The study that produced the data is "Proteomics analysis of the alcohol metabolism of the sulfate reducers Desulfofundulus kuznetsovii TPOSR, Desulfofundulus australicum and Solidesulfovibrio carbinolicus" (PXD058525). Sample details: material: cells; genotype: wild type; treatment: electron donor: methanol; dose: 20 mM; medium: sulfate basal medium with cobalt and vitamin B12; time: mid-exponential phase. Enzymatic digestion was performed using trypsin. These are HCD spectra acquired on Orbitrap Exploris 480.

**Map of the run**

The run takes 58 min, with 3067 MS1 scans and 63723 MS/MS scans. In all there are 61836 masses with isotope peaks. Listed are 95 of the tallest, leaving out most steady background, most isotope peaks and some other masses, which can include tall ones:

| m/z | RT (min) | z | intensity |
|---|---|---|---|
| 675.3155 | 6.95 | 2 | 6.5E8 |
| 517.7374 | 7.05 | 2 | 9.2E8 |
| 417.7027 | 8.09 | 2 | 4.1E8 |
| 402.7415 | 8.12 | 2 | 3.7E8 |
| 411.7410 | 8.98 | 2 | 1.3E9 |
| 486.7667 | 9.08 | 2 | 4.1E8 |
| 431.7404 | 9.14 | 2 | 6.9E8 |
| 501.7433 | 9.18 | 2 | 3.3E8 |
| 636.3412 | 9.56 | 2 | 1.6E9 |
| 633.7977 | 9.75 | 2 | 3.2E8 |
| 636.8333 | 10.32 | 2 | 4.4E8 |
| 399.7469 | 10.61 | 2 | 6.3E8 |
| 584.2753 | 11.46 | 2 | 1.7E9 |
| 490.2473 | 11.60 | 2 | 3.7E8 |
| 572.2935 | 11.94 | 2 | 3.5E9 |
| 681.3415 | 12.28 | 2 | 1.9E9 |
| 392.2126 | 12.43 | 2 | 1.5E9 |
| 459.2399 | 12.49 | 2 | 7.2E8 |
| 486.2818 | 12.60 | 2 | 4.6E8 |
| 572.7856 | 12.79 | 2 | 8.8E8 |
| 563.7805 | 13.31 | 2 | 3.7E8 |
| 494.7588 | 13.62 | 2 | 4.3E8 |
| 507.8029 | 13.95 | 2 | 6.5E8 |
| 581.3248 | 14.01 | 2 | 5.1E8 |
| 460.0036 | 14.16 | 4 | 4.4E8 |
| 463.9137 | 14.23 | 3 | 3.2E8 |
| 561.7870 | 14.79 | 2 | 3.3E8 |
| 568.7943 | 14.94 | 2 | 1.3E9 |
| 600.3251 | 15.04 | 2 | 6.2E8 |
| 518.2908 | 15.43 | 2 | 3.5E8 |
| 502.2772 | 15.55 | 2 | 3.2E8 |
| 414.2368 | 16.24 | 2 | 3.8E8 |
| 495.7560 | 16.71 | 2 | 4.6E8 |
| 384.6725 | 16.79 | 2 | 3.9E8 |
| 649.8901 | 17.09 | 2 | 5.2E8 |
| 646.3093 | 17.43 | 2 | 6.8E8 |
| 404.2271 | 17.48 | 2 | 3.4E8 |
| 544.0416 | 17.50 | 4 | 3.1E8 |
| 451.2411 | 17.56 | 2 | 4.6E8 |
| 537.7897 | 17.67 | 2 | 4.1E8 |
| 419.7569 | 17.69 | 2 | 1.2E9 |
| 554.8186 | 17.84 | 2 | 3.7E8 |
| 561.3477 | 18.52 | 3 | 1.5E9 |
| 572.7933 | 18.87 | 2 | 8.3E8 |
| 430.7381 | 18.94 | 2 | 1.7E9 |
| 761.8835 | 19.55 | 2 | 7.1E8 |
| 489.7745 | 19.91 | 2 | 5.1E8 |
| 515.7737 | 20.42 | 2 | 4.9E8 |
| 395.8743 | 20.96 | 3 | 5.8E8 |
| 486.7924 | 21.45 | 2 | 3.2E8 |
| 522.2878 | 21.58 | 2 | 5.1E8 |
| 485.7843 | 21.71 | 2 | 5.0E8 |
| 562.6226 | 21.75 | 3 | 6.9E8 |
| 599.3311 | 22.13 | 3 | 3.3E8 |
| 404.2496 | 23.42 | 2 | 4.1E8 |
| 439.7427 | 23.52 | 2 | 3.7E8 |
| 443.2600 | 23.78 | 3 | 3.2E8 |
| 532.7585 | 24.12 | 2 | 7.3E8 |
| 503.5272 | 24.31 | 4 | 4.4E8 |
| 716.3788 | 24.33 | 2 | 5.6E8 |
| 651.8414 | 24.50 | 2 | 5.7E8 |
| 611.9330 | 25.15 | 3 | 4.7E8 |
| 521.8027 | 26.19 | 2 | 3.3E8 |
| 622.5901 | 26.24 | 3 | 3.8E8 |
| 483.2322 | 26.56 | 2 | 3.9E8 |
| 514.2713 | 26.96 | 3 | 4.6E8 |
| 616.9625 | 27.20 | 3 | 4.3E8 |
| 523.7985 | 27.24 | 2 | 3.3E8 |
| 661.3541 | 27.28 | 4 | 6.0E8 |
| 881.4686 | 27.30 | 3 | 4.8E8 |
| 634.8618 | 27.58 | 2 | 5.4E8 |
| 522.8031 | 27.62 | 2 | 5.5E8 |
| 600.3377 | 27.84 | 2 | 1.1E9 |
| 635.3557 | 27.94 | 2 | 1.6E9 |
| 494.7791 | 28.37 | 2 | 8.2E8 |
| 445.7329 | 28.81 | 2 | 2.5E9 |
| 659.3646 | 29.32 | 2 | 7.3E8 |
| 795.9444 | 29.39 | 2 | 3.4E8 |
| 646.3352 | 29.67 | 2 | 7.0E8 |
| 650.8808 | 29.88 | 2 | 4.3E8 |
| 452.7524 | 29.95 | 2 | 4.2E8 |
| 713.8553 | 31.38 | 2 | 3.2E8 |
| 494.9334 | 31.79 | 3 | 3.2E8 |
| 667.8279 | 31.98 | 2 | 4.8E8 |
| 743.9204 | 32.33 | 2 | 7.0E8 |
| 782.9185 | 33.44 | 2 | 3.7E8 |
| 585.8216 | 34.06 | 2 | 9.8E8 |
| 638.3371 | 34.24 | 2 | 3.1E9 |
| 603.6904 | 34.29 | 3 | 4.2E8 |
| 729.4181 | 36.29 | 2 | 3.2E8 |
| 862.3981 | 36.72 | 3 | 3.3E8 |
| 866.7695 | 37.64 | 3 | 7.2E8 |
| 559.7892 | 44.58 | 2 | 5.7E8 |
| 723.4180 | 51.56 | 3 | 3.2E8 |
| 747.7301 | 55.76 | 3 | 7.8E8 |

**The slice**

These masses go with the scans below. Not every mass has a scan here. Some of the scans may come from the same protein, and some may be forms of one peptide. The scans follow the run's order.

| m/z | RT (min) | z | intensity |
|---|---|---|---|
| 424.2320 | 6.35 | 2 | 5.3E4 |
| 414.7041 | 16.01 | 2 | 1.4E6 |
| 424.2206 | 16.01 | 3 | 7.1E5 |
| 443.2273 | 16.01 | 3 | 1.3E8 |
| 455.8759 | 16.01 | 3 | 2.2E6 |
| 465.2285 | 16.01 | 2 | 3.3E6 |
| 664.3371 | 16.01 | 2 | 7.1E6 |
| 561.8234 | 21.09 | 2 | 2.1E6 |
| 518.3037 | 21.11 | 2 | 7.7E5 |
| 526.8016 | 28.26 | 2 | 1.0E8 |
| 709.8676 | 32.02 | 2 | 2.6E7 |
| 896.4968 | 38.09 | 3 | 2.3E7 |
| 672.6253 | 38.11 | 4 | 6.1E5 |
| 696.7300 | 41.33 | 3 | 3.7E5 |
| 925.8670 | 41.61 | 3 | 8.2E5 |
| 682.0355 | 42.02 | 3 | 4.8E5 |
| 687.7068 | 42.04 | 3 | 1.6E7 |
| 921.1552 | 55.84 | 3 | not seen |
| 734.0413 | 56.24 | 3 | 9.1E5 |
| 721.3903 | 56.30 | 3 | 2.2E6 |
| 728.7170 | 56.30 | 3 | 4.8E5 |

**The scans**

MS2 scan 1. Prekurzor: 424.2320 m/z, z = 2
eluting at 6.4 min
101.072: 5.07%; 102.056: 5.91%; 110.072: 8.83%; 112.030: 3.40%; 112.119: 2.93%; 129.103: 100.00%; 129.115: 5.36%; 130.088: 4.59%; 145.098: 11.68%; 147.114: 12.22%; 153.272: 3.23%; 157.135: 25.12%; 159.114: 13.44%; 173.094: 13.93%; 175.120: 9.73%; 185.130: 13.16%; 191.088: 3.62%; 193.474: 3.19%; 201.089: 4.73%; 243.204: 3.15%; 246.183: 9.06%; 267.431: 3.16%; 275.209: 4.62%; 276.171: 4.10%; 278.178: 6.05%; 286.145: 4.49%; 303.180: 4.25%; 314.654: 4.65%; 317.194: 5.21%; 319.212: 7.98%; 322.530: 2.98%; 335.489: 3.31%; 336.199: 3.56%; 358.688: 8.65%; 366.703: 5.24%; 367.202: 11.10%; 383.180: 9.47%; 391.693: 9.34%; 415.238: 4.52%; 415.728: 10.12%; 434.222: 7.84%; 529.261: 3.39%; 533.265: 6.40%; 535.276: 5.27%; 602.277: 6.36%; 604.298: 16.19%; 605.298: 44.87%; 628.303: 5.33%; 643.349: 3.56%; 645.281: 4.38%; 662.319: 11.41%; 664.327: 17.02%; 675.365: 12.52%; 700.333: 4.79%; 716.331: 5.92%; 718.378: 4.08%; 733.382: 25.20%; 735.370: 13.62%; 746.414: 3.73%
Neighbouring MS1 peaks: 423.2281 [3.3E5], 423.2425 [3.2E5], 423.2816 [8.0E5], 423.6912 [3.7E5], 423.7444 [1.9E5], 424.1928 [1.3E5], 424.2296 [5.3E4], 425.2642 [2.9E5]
Proposed peptides:
- TAEGKDVK 55%
Peak identities:
129.103  y_1-H2O
173.094  b_2
675.365  y_6
147.114  y_1
145.098  a_2
415.728  parent-NH3++
246.183  y_2
602.277  b_6
102.056  Imm-E
130.088  y_1-NH3
746.414  y_7

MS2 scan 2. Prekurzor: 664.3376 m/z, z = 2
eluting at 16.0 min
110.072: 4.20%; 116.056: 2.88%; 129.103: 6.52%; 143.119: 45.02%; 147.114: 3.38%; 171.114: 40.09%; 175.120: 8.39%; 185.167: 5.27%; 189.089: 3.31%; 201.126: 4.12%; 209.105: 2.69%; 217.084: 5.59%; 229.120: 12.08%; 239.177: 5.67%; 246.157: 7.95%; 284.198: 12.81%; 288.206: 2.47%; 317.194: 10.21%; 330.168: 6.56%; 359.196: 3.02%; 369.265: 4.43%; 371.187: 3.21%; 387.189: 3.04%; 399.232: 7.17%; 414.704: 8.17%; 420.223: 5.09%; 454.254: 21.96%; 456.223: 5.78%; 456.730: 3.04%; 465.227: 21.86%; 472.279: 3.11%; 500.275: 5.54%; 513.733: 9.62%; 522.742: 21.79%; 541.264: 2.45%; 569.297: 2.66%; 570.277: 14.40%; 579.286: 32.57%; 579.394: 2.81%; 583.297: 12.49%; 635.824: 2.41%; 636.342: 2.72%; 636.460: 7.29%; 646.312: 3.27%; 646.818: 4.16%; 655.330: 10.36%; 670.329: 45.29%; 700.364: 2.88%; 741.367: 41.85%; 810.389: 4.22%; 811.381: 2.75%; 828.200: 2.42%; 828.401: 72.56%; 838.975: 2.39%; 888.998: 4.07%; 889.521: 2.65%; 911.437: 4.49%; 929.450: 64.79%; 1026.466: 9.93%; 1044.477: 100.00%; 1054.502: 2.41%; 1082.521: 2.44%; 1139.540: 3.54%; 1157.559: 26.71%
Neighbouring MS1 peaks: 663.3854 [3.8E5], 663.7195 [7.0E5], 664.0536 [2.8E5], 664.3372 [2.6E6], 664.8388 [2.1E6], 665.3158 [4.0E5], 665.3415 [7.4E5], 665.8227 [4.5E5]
Proposed peptides:
- GLLDTSASEHAAR 99%
Peak identities:
1044.477  y_10
828.401  y_8
929.450  y_9
670.329  y_6
143.119  a_2
741.367  y_7
171.114  b_2
579.286  y_11++
1157.559  y_11
454.254  y_4
465.227  y_9++
522.742  y_10++
570.277  y_11-H2O++
284.198  b_3
583.297  y_5
229.120  int. LD
655.330  parent-H2O++
317.194  y_3
1026.466  y_10-H2O
513.733  y_10-H2O++
175.120  y_1
414.704  y_8++
246.157  y_2
330.168  int. LDT
456.223  y_9-H2O++
217.084  int. DT
500.275  b_5
911.437  y_9-H2O
810.389  y_8-H2O
110.072  Imm-H
201.126  int. LD-CO
1139.540  y_11-H2O
189.089  int. TS
371.187  y_7++
472.279  a_5
811.381  y_8-NH3
209.105  int. HA
569.297  b_6-H2O
1082.521  b_11
635.824  y_12++

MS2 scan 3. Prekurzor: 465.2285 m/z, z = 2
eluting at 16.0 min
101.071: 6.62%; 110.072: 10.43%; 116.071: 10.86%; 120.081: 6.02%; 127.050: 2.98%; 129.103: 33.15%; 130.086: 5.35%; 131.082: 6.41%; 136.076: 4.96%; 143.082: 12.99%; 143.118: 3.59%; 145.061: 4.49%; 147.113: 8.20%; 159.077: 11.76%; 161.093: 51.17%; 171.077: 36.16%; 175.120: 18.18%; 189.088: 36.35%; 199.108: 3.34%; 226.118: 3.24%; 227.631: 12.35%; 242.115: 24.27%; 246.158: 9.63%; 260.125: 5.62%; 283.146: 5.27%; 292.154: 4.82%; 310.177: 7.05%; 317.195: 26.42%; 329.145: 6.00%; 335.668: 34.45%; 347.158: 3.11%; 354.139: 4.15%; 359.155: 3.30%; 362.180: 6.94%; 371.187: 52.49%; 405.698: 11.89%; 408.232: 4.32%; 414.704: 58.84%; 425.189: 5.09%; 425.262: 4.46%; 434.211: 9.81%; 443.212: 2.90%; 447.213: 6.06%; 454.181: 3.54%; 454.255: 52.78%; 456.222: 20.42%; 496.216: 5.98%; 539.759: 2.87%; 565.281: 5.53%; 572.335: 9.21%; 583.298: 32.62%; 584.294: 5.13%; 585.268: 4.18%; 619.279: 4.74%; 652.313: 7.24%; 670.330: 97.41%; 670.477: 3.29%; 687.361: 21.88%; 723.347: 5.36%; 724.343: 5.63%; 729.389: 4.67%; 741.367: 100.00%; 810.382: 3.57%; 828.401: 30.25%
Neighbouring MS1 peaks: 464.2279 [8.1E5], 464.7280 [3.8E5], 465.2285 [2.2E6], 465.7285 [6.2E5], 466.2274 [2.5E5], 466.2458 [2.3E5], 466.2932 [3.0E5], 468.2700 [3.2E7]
Compared with scan 2, this peptide measures about 398.22 Da lighter. The two peak together, so the shorter may have broken off the longer in the ion source. Recurring here: scan 2's y_3, y_4, y_5, y_6, y_7, y_7++, y_8 and y_8++.
Proposed peptides:
- TSASEHAAR 99%
Peak identities:
741.367  y_7
670.330  y_6
414.704  y_8++
454.255  y_4
371.187  y_7++
161.093  a_2
189.088  b_2
171.077  b_2-H2O
335.668  y_6++
583.298  y_5
828.401  y_8
317.195  y_3
242.115  b_3-H2O
456.222  parent-H2O++
175.120  y_1
143.082  int. AA
227.631  y_4++
405.698  y_8-H2O++
159.077  int. SA
110.072  Imm-H
246.158  y_2
652.313  y_6-H2O
362.180  y_7-H2O++
131.082  int. SA-CO
329.145  b_4-H2O
724.343  y_7-NH3
260.125  b_3
283.146  y_5-H2O++
292.154  y_5++
810.382  y_8-H2O
347.158  b_4

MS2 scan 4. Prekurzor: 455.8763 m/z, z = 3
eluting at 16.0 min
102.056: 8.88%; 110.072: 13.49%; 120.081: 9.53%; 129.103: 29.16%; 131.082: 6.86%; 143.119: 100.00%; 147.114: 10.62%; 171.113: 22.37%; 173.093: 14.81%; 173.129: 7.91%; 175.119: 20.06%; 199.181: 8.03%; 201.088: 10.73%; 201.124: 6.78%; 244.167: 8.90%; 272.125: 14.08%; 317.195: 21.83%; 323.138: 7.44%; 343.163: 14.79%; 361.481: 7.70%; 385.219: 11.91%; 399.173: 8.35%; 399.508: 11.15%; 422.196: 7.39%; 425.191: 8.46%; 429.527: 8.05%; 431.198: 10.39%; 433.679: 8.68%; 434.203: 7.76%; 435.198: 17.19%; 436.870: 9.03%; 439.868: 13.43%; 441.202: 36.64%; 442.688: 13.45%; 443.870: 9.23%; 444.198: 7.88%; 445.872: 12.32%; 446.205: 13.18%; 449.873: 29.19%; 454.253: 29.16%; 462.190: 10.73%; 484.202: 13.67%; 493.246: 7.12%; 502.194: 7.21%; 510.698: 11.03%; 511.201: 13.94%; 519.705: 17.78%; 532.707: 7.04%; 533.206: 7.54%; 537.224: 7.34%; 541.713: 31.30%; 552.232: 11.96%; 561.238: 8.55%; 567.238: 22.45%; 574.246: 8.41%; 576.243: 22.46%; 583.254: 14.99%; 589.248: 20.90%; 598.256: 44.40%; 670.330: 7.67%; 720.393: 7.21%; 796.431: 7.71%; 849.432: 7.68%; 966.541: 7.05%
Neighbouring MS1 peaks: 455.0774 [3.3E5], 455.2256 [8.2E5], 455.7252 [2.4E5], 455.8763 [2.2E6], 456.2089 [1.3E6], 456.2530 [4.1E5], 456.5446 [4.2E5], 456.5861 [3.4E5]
Relative to scan 2, the neutral mass is about 37.95 Da heavier. Shared peaks include that scan's b_2, y_1, y_3 and y_4. Shifted by that mass, divided by the ion's charge: scan 2's y_8++ to 433.679, y_9++ to 484.202, y_10++ to 541.713, y_11++ to 598.256.
Proposed peptides:
- GLLDTSASEHAAR, carrying a calcium ion in place of two protons (+37.947 Da) at an undetermined site 90%
Peak identities:
143.119  a_2
598.256  y_11++
541.713  y_10++
449.873  parent-H2O+++
454.253  y_4
171.113  b_2
317.195  y_3
589.248  y_11-H2O++
175.119  y_1
484.202  y_9++
110.072  Imm-H
399.508  y_11+++ M+1
436.870  y_12+++
433.679  y_8++
399.173  y_11+++
361.481  y_10+++
533.206  y_10-NH3++
532.707  y_10-H2O++

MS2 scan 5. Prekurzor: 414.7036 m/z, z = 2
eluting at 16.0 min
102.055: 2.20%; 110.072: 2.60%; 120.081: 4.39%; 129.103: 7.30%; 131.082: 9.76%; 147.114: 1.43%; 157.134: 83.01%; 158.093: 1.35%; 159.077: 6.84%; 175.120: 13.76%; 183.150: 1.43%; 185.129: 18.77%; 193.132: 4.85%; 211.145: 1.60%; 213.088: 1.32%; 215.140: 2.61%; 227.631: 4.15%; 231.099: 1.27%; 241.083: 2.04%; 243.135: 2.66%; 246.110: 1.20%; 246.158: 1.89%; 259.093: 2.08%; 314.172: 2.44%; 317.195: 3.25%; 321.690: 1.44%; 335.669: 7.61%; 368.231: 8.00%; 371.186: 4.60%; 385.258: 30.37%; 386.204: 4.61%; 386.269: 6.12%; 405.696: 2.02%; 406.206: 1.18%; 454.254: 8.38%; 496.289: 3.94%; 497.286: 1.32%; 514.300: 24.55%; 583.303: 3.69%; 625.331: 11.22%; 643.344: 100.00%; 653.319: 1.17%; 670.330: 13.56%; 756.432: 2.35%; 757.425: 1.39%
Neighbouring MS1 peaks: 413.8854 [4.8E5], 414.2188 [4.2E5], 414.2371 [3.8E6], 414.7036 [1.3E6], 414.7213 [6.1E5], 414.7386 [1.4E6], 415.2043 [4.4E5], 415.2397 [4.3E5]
Relative to scan 3, this peptide measures about 101.05 Da lighter. The two peak together, so the shorter may have broken off the longer in the ion source. The peaks in common include that scan's y_2, y_3, y_4, y_4++, y_5, y_6, y_6++ and y_7++. Shifted by that mass: scan 3's b_3 to 159.077 (b_2 here), b_4 to 246.110 (b_3 here).
Proposed peptides:
- SASEHAAR 99%
Peak identities:
175.120  y_1
670.330  y_6
131.082  a_2
454.254  y_4
335.669  y_6++
159.077  b_2
371.186  y_7++
227.631  y_4++
583.303  y_5
317.195  y_3
110.072  Imm-H
102.055  Imm-E
405.696  parent-H2O++
246.158  y_2
158.093  y_1-NH3
246.110  b_3

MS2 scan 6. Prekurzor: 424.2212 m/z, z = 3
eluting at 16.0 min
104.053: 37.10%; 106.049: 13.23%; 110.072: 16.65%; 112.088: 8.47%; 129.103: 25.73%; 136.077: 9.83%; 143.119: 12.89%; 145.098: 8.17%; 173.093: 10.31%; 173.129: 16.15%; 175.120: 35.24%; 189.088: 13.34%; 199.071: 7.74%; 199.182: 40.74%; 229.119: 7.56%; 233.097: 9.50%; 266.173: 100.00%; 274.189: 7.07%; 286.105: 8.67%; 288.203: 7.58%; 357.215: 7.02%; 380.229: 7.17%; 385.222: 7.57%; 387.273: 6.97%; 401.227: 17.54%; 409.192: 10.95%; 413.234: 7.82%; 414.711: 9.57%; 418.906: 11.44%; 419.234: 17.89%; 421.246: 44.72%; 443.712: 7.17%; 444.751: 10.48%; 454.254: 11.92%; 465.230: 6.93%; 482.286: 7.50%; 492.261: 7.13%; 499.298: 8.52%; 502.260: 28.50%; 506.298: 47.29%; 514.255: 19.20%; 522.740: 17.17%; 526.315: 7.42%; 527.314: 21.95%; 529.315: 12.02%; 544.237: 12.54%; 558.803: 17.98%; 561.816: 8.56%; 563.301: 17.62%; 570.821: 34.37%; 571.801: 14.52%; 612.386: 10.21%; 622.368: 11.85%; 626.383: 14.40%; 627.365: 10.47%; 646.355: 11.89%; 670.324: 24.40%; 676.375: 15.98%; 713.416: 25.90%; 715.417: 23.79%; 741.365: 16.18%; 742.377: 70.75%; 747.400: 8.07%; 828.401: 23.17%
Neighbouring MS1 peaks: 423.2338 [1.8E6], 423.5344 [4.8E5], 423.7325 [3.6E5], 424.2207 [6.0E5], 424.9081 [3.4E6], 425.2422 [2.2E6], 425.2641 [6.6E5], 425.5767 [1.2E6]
Compared with scan 2, the neutral mass is about 57.02 Da lighter. The two peak together, so the shorter may have broken off the longer in the ion source. Shared peaks include scan 2's y_1, y_4, y_6, y_7, y_8, y_9++ and y_10++.
Proposed peptides:
- LLDTSASEHAAR 95%
Peak identities:
199.182  a_2
175.120  y_1
670.324  y_6
828.401  y_8
522.740  y_10++
110.072  Imm-H
741.365  y_7
454.254  y_4
112.088  Imm-R-NH3
465.230  y_9++

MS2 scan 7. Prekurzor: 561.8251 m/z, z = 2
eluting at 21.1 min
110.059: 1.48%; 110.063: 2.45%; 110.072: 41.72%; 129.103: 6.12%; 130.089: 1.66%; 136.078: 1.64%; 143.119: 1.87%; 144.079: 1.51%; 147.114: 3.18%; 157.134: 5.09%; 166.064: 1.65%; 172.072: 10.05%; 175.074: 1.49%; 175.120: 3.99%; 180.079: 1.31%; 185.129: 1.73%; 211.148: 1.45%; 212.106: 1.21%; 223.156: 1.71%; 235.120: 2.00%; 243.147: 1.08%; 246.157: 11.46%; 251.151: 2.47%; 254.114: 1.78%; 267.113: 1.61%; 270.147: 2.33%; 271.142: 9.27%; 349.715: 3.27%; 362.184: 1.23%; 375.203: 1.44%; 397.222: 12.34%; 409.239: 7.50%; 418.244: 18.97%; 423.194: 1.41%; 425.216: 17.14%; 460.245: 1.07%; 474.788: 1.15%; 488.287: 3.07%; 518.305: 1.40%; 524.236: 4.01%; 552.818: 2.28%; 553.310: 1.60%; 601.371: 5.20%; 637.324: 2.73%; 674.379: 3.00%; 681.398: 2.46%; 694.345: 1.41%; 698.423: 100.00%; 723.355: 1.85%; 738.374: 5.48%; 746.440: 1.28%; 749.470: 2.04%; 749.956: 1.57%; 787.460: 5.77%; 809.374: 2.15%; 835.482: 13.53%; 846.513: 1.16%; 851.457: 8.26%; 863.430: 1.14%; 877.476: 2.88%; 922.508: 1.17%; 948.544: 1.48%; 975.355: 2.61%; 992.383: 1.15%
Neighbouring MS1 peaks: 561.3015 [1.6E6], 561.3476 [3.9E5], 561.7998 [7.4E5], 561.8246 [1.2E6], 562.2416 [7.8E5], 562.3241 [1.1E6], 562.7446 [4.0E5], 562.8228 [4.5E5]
Proposed peptides:
- SSIHPLLEAR 90%
Peak identities:
698.423  y_6
110.072  Imm-H
418.244  y_7++
425.216  b_4
835.482  y_7
397.222  a_4
246.157  y_2
409.239  y_7-H2O++
601.371  y_5
175.120  y_1
349.715  y_6++
488.287  y_4
877.476  b_8
251.151  int. IH
681.398  y_6-NH3
270.147  b_3-H2O
552.818  parent-H2O++
235.120  int. HP
223.156  int. IH-CO
553.310  parent-NH3++
175.074  b_2
375.203  y_3
518.305  y_9++
474.788  y_8++

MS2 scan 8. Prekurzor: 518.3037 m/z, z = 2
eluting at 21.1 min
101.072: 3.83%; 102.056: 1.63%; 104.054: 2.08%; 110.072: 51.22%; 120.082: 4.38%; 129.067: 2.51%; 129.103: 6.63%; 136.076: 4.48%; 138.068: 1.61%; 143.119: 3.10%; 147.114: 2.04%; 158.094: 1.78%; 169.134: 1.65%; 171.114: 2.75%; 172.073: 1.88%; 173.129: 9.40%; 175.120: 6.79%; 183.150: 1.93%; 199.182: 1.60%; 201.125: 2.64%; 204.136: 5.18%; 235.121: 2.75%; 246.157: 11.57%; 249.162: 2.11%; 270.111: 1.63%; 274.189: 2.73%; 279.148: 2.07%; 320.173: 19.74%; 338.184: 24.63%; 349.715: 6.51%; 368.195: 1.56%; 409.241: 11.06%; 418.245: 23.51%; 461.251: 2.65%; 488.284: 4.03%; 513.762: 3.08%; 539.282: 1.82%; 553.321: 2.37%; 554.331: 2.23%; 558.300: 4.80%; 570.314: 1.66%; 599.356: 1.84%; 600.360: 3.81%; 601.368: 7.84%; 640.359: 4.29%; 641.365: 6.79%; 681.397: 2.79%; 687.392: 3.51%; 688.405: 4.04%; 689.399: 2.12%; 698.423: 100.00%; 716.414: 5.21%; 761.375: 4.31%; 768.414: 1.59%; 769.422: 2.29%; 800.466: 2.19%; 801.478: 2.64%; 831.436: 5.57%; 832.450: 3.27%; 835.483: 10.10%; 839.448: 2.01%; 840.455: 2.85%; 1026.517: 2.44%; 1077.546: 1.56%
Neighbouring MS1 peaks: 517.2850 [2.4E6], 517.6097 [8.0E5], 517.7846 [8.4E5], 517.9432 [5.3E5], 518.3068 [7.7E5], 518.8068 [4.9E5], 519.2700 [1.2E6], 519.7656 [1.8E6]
Compared with scan 7, the neutral mass is about 87.04 Da lighter. The peaks in common include scan 7's y_1, y_2, y_4, y_5, y_6, y_6++, y_7 and y_7++.
Proposed peptides:
- SIHPLLEAR 99%
Peak identities:
698.423  y_6
110.072  Imm-H
338.184  b_3
418.245  y_7++
320.173  b_3-H2O
246.157  y_2
409.241  y_7-H2O++
835.483  y_7
173.129  a_2
601.368  y_5
175.120  y_1
349.715  y_6++
488.284  y_4
681.397  y_6-NH3
235.121  int. HP
201.125  b_2
158.094  y_1-NH3
102.056  Imm-E

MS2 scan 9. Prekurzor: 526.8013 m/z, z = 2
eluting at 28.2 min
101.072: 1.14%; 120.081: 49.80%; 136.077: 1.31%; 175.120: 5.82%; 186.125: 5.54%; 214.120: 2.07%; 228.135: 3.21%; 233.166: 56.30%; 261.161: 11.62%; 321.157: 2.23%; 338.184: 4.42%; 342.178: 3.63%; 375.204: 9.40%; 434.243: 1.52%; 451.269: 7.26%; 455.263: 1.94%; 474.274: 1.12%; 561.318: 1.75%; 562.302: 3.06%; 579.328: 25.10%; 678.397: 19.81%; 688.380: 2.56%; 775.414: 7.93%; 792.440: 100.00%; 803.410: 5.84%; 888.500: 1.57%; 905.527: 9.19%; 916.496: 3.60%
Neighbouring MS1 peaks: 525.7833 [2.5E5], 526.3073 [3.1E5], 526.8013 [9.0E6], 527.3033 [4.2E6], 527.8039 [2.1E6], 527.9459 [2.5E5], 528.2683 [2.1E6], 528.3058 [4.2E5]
Proposed peptides:
- FINVQIYR 99%
Peak identities:
792.440  y_6
233.166  a_2
120.081  Imm-F
579.328  y_4
678.397  y_5
261.161  b_2
375.204  b_3
905.527  y_7
775.414  y_6-NH3
451.269  y_3
175.120  y_1
186.125  int. NV-CO
338.184  y_2
342.178  int. NVQ
228.135  int. IN
562.302  y_4-NH3
321.157  y_2-NH3
214.120  int. NV
455.263  int. INVQ
561.318  y_4-H2O
888.500  y_7-NH3
434.243  y_3-NH3
136.077  Imm-Y
101.072  Imm-Q
474.274  b_4

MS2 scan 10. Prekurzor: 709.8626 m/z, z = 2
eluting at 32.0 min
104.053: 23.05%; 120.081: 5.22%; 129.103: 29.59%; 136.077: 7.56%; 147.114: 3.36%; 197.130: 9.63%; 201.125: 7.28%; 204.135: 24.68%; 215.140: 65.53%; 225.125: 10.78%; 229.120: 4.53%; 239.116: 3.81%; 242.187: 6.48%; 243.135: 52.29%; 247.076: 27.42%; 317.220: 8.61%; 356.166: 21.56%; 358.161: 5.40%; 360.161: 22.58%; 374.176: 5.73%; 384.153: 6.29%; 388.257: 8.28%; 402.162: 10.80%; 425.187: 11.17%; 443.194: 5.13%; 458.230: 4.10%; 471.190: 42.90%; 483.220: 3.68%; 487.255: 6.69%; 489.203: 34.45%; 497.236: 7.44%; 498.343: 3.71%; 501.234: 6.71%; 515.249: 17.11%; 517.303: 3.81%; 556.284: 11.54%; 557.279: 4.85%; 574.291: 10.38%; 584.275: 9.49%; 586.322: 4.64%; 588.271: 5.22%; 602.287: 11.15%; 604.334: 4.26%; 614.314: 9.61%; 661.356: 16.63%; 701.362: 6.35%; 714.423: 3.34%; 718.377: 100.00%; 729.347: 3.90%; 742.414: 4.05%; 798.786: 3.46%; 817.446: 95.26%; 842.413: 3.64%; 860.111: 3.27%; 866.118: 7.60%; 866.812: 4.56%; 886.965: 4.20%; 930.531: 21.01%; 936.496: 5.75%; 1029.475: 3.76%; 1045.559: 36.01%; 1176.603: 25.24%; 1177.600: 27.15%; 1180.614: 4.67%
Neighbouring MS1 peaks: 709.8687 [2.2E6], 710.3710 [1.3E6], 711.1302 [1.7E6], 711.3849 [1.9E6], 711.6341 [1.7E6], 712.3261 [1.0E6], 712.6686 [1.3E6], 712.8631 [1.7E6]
Proposed peptides:
- ELMDIVGGSEALKG 90%
Peak identities:
718.377  y_8
817.446  y_9
215.140  a_2
243.135  b_2
471.190  b_4-H2O
1045.559  y_11
489.203  b_4
247.076  int. MD
1177.600  y_12 M+1
1176.603  y_12
204.135  y_2
104.053  Imm-M
360.161  int. LMD
356.166  b_3-H2O
930.531  y_10
661.356  y_7
602.287  b_5
225.125  b_2-H2O
574.291  a_5
584.275  b_5-H2O
317.220  y_3
388.257  y_4
201.125  int. DI-CO
242.187  int. LK
701.362  b_6
374.176  b_3
586.322  y_6-H2O
229.120  int. DI
604.334  y_6
517.303  y_5

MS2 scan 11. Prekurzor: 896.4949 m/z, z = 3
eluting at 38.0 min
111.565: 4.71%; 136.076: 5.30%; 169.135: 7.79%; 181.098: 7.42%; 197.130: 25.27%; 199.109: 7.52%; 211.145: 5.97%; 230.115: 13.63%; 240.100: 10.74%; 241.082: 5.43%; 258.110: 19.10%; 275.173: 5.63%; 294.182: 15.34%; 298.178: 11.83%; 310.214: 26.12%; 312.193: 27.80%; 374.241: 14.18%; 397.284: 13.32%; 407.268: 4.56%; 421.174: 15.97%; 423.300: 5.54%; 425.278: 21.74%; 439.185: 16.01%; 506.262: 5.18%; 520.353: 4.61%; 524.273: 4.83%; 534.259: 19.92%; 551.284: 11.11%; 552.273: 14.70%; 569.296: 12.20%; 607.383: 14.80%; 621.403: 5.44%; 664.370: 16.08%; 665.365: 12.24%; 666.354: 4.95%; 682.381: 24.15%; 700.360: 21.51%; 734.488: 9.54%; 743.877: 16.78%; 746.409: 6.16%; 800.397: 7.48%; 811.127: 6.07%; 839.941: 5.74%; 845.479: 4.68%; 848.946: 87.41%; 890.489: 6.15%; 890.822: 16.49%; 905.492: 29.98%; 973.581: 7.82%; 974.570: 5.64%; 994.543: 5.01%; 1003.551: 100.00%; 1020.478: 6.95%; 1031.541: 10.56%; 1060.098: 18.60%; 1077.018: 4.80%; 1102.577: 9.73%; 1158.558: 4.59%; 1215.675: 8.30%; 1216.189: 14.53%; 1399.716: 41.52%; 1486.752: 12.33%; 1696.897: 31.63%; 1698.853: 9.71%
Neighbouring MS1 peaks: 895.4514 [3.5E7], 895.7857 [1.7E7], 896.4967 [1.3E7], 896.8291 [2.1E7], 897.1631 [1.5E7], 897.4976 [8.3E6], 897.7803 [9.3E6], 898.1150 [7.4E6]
Proposed peptides:
- QEPTLLPVLPLSPAEAGEVKEDVGAK 99%
Peak identities:
1003.551  y_20++
848.946  y_17++
1399.716  y_14
1696.897  y_17
905.492  y_18++
312.193  int. PTL
310.214  int. LPV
197.130  int. PV
682.381  b_6
425.278  int. PTLL
700.360  y_14++
258.110  b_2
1060.098  y_21++
743.877  y_15++
890.822  parent-NH3+++
664.370  b_6-H2O
439.185  b_4-NH3
294.182  int. PTL-H2O
607.383  int. PVLPLS
552.273  b_5-NH3
374.241  y_4
230.115  a_2
1486.752  y_15
569.296  b_5
298.178  int. PLS
551.284  b_5-H2O
240.100  b_2-H2O
1031.541  y_10
1102.577  y_11
1215.675  y_24++
973.581  b_9-H2O
169.135  int. PV-CO
199.109  int. PT
181.098  int. PT-H2O
746.409  y_7
890.489  parent-H2O+++
211.145  int. LP
839.941  y_17-H2O++
974.570  b_9-NH3
275.173  y_3
423.300  int. LLPV
621.403  int. PTLLPV
241.082  b_2-NH3
994.543  y_20-H2O++
845.479  y_8
520.353  int. PVLPL
407.268  int. PVLP

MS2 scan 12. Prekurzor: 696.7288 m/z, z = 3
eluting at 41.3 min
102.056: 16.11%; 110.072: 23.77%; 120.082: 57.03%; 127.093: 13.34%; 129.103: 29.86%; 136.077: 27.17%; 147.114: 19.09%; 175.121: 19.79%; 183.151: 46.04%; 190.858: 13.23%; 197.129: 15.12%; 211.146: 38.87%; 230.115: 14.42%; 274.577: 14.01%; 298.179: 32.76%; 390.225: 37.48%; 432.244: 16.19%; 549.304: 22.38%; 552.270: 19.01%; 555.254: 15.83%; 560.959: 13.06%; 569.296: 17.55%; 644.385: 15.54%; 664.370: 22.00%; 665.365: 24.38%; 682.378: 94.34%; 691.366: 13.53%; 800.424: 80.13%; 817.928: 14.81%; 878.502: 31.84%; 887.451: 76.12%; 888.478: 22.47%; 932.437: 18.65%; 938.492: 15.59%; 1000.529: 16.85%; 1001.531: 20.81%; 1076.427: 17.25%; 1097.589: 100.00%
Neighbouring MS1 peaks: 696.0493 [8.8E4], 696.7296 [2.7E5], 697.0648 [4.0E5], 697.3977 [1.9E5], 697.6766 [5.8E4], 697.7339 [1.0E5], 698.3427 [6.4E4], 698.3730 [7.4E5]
Relative to scan 11, the neutral mass is about 599.30 Da lighter. Recurring here: that scan's b_5 and b_6. Moved by the same mass: that scan's y_7 to 147.114 (y_1 here), y_10 to 432.244 (y_4 here), y_14 to 800.424 (y_8 here), y_15 to 887.451 (y_9 here), y_17 to 1097.589 (y_11 here).
Proposed peptides:
- QEPTLLPVLPLSPAEAGEVK 90%
Peak identities:
1097.589  y_11
682.378  b_6
800.424  y_8
887.451  y_9
183.151  int. LP-CO
211.146  int. LP
298.179  int. PLS
878.502  b_8
129.103  y_1-H2O
549.304  y_11++
664.370  b_6-H2O
1001.531  y_10 M+1
147.114  y_1
552.270  b_5-NH3
569.296  b_5
1000.529  y_10
432.244  y_4
102.056  Imm-E
197.129  int. PV
230.115  a_2

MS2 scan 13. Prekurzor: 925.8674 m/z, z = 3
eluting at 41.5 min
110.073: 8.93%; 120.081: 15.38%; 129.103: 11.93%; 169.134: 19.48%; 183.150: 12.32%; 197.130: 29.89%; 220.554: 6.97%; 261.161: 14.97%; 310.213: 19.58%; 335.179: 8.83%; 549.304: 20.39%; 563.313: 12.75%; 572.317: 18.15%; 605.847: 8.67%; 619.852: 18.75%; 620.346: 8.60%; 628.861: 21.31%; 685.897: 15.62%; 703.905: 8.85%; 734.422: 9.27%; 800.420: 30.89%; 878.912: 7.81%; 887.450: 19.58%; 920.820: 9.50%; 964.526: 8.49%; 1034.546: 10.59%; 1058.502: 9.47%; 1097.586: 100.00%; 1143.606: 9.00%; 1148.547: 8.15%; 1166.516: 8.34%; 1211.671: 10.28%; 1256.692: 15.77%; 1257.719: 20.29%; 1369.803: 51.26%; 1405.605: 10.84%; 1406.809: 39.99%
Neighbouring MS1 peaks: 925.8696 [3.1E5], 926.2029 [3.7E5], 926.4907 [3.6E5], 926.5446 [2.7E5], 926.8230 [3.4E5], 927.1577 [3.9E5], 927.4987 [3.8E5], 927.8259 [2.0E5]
Compared with scan 12, this peptide measures about 687.42 Da heavier. Shared peaks include scan 12's y_8, y_9, y_11 and y_11++. Shifted by that mass: scan 12's b_5 to 1256.692 (b_11 here), b_6 to 1369.803 (b_12 here).
Proposed peptides:
- FISLARQEPTLLPVLPLSPAEAGEVK 90%
Peak identities:
1097.586  y_11
1369.803  b_12
1406.809  y_14
800.420  y_8
197.130  int. PV
628.861  b_11++
549.304  y_11++
310.213  int. LPV
887.450  y_9
169.134  int. PV-CO
619.852  b_11-H2O++
572.317  b_10++
1256.692  b_11
120.081  Imm-F
261.161  b_2
563.313  b_10-H2O++
129.103  y_1-H2O
1143.606  b_10
703.905  y_14++
605.847  y_12++
620.346  b_11-NH3++

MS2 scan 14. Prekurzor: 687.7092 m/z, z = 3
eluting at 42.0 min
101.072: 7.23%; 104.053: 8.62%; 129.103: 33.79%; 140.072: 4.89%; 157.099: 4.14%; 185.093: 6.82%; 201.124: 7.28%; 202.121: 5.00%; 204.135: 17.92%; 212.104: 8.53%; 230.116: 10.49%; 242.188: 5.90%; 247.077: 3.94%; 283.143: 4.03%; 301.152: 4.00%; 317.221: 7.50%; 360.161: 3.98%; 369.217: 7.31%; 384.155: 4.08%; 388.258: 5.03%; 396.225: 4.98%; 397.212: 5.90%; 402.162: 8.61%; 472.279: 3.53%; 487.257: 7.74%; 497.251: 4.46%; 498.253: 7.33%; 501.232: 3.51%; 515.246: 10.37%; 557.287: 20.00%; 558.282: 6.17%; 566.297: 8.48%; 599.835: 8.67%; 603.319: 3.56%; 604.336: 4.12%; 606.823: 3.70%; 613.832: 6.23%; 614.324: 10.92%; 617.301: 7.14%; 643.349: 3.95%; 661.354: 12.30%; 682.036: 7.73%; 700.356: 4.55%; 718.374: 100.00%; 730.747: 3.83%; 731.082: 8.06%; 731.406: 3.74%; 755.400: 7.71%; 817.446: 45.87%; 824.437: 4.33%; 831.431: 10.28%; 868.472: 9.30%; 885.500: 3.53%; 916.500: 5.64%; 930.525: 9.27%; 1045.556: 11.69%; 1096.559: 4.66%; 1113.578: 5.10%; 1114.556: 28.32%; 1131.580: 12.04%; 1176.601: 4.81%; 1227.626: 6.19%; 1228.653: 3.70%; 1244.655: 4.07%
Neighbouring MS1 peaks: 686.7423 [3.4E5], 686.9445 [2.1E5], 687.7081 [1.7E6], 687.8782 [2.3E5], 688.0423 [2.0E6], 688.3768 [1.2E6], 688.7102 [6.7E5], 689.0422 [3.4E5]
Compared with scan 10, the neutral mass is about 642.40 Da heavier. Recurring here: scan 10's y_4, y_6, y_7, y_8, y_9, y_10, y_11 and y_12. Moved by the same mass: scan 10's b_4 to 1131.580 (b_10 here), b_5 to 1244.655 (b_11 here).
Proposed peptides:
- QTAITKELMDIVGGSEALKG 99%
Peak identities:
718.374  y_8
817.446  y_9
129.103  int. VG-CO
1114.556  b_10-NH3
557.287  b_10-H2O++
204.135  y_2
661.354  y_7
1131.580  b_10
1045.556  y_11
614.324  b_11-NH3++
230.116  b_2
868.472  b_8-NH3
930.525  y_10
104.053  Imm-M
212.104  b_2-H2O
566.297  b_10++
682.036  parent-NH3+++
755.400  b_7-NH3
317.221  y_3
498.253  b_5-NH3
101.072  a_1
613.832  b_11-H2O++
1227.626  b_11-NH3
242.188  int. LK
397.212  b_4-NH3
916.500  y_18++
1113.578  b_10-H2O
388.258  y_4
202.121  a_2
396.225  b_4-H2O
1176.601  y_12
824.437  y_16++
157.099  int. VG
604.336  y_6
1244.655  b_11
283.143  b_3-H2O
301.152  b_3
360.161  int. LMD
643.349  y_7-H2O
247.077  int. MD
885.500  b_8
472.279  int. ITKE

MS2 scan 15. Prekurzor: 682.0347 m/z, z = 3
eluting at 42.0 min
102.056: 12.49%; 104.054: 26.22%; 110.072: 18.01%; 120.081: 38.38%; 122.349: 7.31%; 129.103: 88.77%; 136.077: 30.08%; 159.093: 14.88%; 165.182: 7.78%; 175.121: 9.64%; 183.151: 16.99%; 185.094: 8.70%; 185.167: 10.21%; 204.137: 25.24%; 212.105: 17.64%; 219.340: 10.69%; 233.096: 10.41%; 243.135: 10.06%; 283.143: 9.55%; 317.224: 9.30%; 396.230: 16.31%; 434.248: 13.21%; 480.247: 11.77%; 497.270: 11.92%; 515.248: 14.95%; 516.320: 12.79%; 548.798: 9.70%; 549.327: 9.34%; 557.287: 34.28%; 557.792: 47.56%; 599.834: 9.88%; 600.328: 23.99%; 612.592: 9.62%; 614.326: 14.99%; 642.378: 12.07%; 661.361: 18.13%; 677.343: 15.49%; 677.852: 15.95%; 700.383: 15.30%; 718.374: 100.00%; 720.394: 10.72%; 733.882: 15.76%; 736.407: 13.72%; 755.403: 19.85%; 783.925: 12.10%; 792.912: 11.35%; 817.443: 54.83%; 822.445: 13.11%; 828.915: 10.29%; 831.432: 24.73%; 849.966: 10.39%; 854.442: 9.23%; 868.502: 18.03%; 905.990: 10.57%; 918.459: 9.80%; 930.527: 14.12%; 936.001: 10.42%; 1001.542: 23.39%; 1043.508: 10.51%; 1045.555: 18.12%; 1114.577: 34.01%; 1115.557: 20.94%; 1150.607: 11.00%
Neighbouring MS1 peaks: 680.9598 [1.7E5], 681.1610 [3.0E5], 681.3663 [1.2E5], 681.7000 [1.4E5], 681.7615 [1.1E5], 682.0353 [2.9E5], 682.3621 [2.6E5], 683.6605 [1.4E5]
Relative to scan 14, this peptide measures about 17.02 Da lighter. The peaks in common include scan 14's y_2, y_3, y_7, y_8, y_9, y_10 and y_11. Moved by the same mass, divided by the ion's charge: that scan's b_10++ to 557.792.
Proposed peptides:
- [-17.0265]-QTAITKELMDIVGGSEALKG 90%
Peak identities:
718.374  y_8
817.443  y_9
557.792  b_10++
104.054  Imm-M
204.137  y_2
755.403  b_7
661.361  y_7
1045.555  y_11
868.502  b_8
614.326  b_11++
930.527  y_10
102.056  Imm-E
480.247  b_5-H2O
828.915  b_16++
317.224  y_3
185.094  a_2

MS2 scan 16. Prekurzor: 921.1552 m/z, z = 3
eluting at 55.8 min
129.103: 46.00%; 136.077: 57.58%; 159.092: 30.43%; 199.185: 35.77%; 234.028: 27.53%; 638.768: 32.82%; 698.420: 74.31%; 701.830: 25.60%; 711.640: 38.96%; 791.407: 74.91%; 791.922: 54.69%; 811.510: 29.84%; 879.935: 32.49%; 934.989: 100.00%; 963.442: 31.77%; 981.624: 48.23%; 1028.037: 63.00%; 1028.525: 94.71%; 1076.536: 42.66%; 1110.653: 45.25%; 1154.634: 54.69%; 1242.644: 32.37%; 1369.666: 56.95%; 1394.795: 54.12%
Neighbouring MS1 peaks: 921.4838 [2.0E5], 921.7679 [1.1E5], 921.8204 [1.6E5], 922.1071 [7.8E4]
Proposed peptides:
- EDVGAKAEYIYEPSVEGLLAELLPR 90%
Peak identities:
698.420  y_6
136.077  Imm-Y
981.624  y_9
1110.653  y_10
1076.536  b_10
963.442  b_9
811.510  y_7

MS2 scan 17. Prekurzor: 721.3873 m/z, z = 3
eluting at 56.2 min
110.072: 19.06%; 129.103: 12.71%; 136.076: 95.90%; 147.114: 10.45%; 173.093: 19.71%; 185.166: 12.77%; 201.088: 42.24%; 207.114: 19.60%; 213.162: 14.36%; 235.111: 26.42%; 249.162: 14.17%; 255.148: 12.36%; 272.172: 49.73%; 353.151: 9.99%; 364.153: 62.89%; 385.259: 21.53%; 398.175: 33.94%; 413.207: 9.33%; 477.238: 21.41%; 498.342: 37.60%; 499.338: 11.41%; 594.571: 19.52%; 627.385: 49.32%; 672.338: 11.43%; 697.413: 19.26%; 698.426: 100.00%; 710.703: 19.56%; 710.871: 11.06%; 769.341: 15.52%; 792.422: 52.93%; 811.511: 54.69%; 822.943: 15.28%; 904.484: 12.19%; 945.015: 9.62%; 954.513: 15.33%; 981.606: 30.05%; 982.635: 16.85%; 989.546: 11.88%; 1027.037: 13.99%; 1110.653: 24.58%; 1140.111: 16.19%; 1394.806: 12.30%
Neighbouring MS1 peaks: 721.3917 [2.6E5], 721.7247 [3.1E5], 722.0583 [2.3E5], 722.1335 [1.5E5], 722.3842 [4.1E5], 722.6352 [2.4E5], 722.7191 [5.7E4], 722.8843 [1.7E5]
Against scan 16, this peptide measures about 599.30 Da lighter. Shared peaks include that scan's y_6, y_7, y_9 and y_10. Shifted by that mass: that scan's b_10 to 477.238 (b_4 here).
Proposed peptides:
- AEYIYEPSVEGLLAELLPR 99%
Peak identities:
698.426  y_6
136.076  Imm-Y
364.153  b_3
811.511  y_7
272.172  y_2
627.385  y_5
201.088  b_2
498.342  y_4
981.606  y_9
1110.653  y_10
385.259  y_3
477.238  b_4
173.093  a_2
697.413  y_13++
769.341  b_6
255.148  y_2-NH3
413.207  int. EPSV

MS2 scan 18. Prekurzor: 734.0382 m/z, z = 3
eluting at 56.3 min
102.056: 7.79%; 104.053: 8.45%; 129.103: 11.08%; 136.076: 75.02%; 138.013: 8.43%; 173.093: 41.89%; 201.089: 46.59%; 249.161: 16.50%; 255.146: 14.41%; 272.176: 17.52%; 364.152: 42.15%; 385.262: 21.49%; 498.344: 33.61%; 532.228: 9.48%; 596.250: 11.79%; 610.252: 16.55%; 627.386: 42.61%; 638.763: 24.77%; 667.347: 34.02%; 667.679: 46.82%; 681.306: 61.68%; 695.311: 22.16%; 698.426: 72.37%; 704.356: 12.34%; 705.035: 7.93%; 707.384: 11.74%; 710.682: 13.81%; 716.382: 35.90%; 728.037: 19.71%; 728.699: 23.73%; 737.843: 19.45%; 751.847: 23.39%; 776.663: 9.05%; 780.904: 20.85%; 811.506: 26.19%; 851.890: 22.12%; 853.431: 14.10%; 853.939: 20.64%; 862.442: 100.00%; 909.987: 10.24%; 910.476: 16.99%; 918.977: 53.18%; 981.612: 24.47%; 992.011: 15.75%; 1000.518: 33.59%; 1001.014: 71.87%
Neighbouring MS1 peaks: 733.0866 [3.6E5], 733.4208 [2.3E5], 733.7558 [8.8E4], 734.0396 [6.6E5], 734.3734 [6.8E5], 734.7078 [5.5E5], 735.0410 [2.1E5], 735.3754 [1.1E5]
Compared with scan 17, this peptide measures about 37.95 Da heavier. Shared peaks include scan 17's b_3, y_2, y_3, y_4, y_5, y_6, y_7 and y_9. Moved by the same mass, divided by the ion's charge: scan 17's y_13++ to 716.382.
Proposed peptides:
- AEYIYEPSVEGLLAELLPR, carrying a calcium ion in place of two protons (+37.947 Da) at an undetermined site 90%
Peak identities:
862.442  y_15++
136.076  Imm-Y
698.426  y_6
1001.014  y_17++ M+1
918.977  y_16++
667.679  y_17+++ M+1
201.089  b_2
627.386  y_5
364.152  b_3
173.093  a_2
716.382  y_13++
667.347  y_17+++
498.344  y_4
1000.518  y_17++
811.506  y_7
981.612  y_9
385.262  y_3
780.904  y_14++
853.939  y_15-NH3++
728.037  parent-H2O+++
272.176  y_2
910.476  y_16-NH3++
992.011  y_17-NH3++
255.146  y_2-NH3
853.431  y_15-H2O++
707.384  y_13-H2O++
909.987  y_16-H2O++
102.056  Imm-E

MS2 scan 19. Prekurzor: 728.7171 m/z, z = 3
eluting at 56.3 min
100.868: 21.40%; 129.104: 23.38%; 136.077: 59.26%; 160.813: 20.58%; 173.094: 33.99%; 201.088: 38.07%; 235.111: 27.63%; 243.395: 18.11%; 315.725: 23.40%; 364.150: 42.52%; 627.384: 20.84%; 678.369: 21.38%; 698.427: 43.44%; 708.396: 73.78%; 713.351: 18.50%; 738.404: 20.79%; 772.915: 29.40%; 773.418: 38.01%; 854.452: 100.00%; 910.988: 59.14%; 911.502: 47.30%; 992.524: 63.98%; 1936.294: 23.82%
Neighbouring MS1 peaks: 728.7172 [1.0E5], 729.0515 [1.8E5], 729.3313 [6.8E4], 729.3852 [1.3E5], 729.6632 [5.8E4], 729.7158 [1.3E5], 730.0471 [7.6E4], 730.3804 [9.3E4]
Proposed peptides:
- AEYIYEPSVEGLLAELLPR with a sodium ion in place of a proton (+21.982 Da); the site is not settled 40%
Peak identities:
854.452  y_15++
708.396  y_13++
992.524  y_17++
136.077  Imm-Y
910.988  y_16++
698.427  y_6
364.150  b_3
201.088  b_2
773.418  y_14++ M+1
173.094  a_2
772.915  y_14++
627.384  y_5

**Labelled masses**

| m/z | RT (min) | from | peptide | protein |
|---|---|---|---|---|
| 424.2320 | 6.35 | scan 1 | TAEGKDVK (uncertain) | atpG, if the peptide is right |
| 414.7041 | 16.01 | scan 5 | SASEHAAR | atpG |
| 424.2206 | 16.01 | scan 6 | LLDTSASEHAAR | atpG |
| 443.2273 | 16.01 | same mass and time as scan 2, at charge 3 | GLLDTSASEHAAR | atpG |
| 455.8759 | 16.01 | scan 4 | GLLDTSASEHAAR + a calcium ion in place of two protons (+37.947 Da) (site open) | atpG |
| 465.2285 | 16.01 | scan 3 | TSASEHAAR | atpG |
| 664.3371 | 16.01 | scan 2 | GLLDTSASEHAAR | atpG |
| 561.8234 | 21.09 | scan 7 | SSIHPLLEAR | atpG |
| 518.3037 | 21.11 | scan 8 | SIHPLLEAR | atpG |
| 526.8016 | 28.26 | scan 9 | FINVQIYR | atpG |
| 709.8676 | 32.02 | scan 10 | ELMDIVGGSEALKG | atpG |
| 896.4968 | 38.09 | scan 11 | QEPTLLPVLPLSPAEAGEVKEDVGAK | atpG |
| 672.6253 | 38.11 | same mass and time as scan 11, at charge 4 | QEPTLLPVLPLSPAEAGEVKEDVGAK | atpG |
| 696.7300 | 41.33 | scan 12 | QEPTLLPVLPLSPAEAGEVK | atpG |
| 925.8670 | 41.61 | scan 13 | FISLARQEPTLLPVLPLSPAEAGEVK | atpG |
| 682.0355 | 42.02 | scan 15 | [-17.0265]-QTAITKELMDIVGGSEALKG | atpG |
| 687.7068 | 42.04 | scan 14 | QTAITKELMDIVGGSEALKG | atpG |
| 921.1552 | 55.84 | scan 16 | EDVGAKAEYIYEPSVEGLLAELLPR | atpG |
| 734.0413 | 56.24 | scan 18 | AEYIYEPSVEGLLAELLPR, carrying a calcium ion in place of two protons (+37.947 Da) at an undetermined site | atpG |
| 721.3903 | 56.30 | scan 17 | AEYIYEPSVEGLLAELLPR | atpG |
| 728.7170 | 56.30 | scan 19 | AEYIYEPSVEGLLAELLPR with a sodium ion in place of a proton (+21.982 Da); the site is not settled (only a guess) | atpG, if the peptide is right |

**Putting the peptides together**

- Scans 2, 3, 4, 5, 6, 7, 8, 9, 10, 11, 12, 13, 14, 15, 16, 17 and 18: 14 peptides of ATP synthase gamma chain (atpG, A0A4P6HS73, Solidesulfovibrio carbinolicus). These scans cover residues 62-71, 176-247 and 274-293 of its 293 residues. Scans 1 and 19 may belong here too.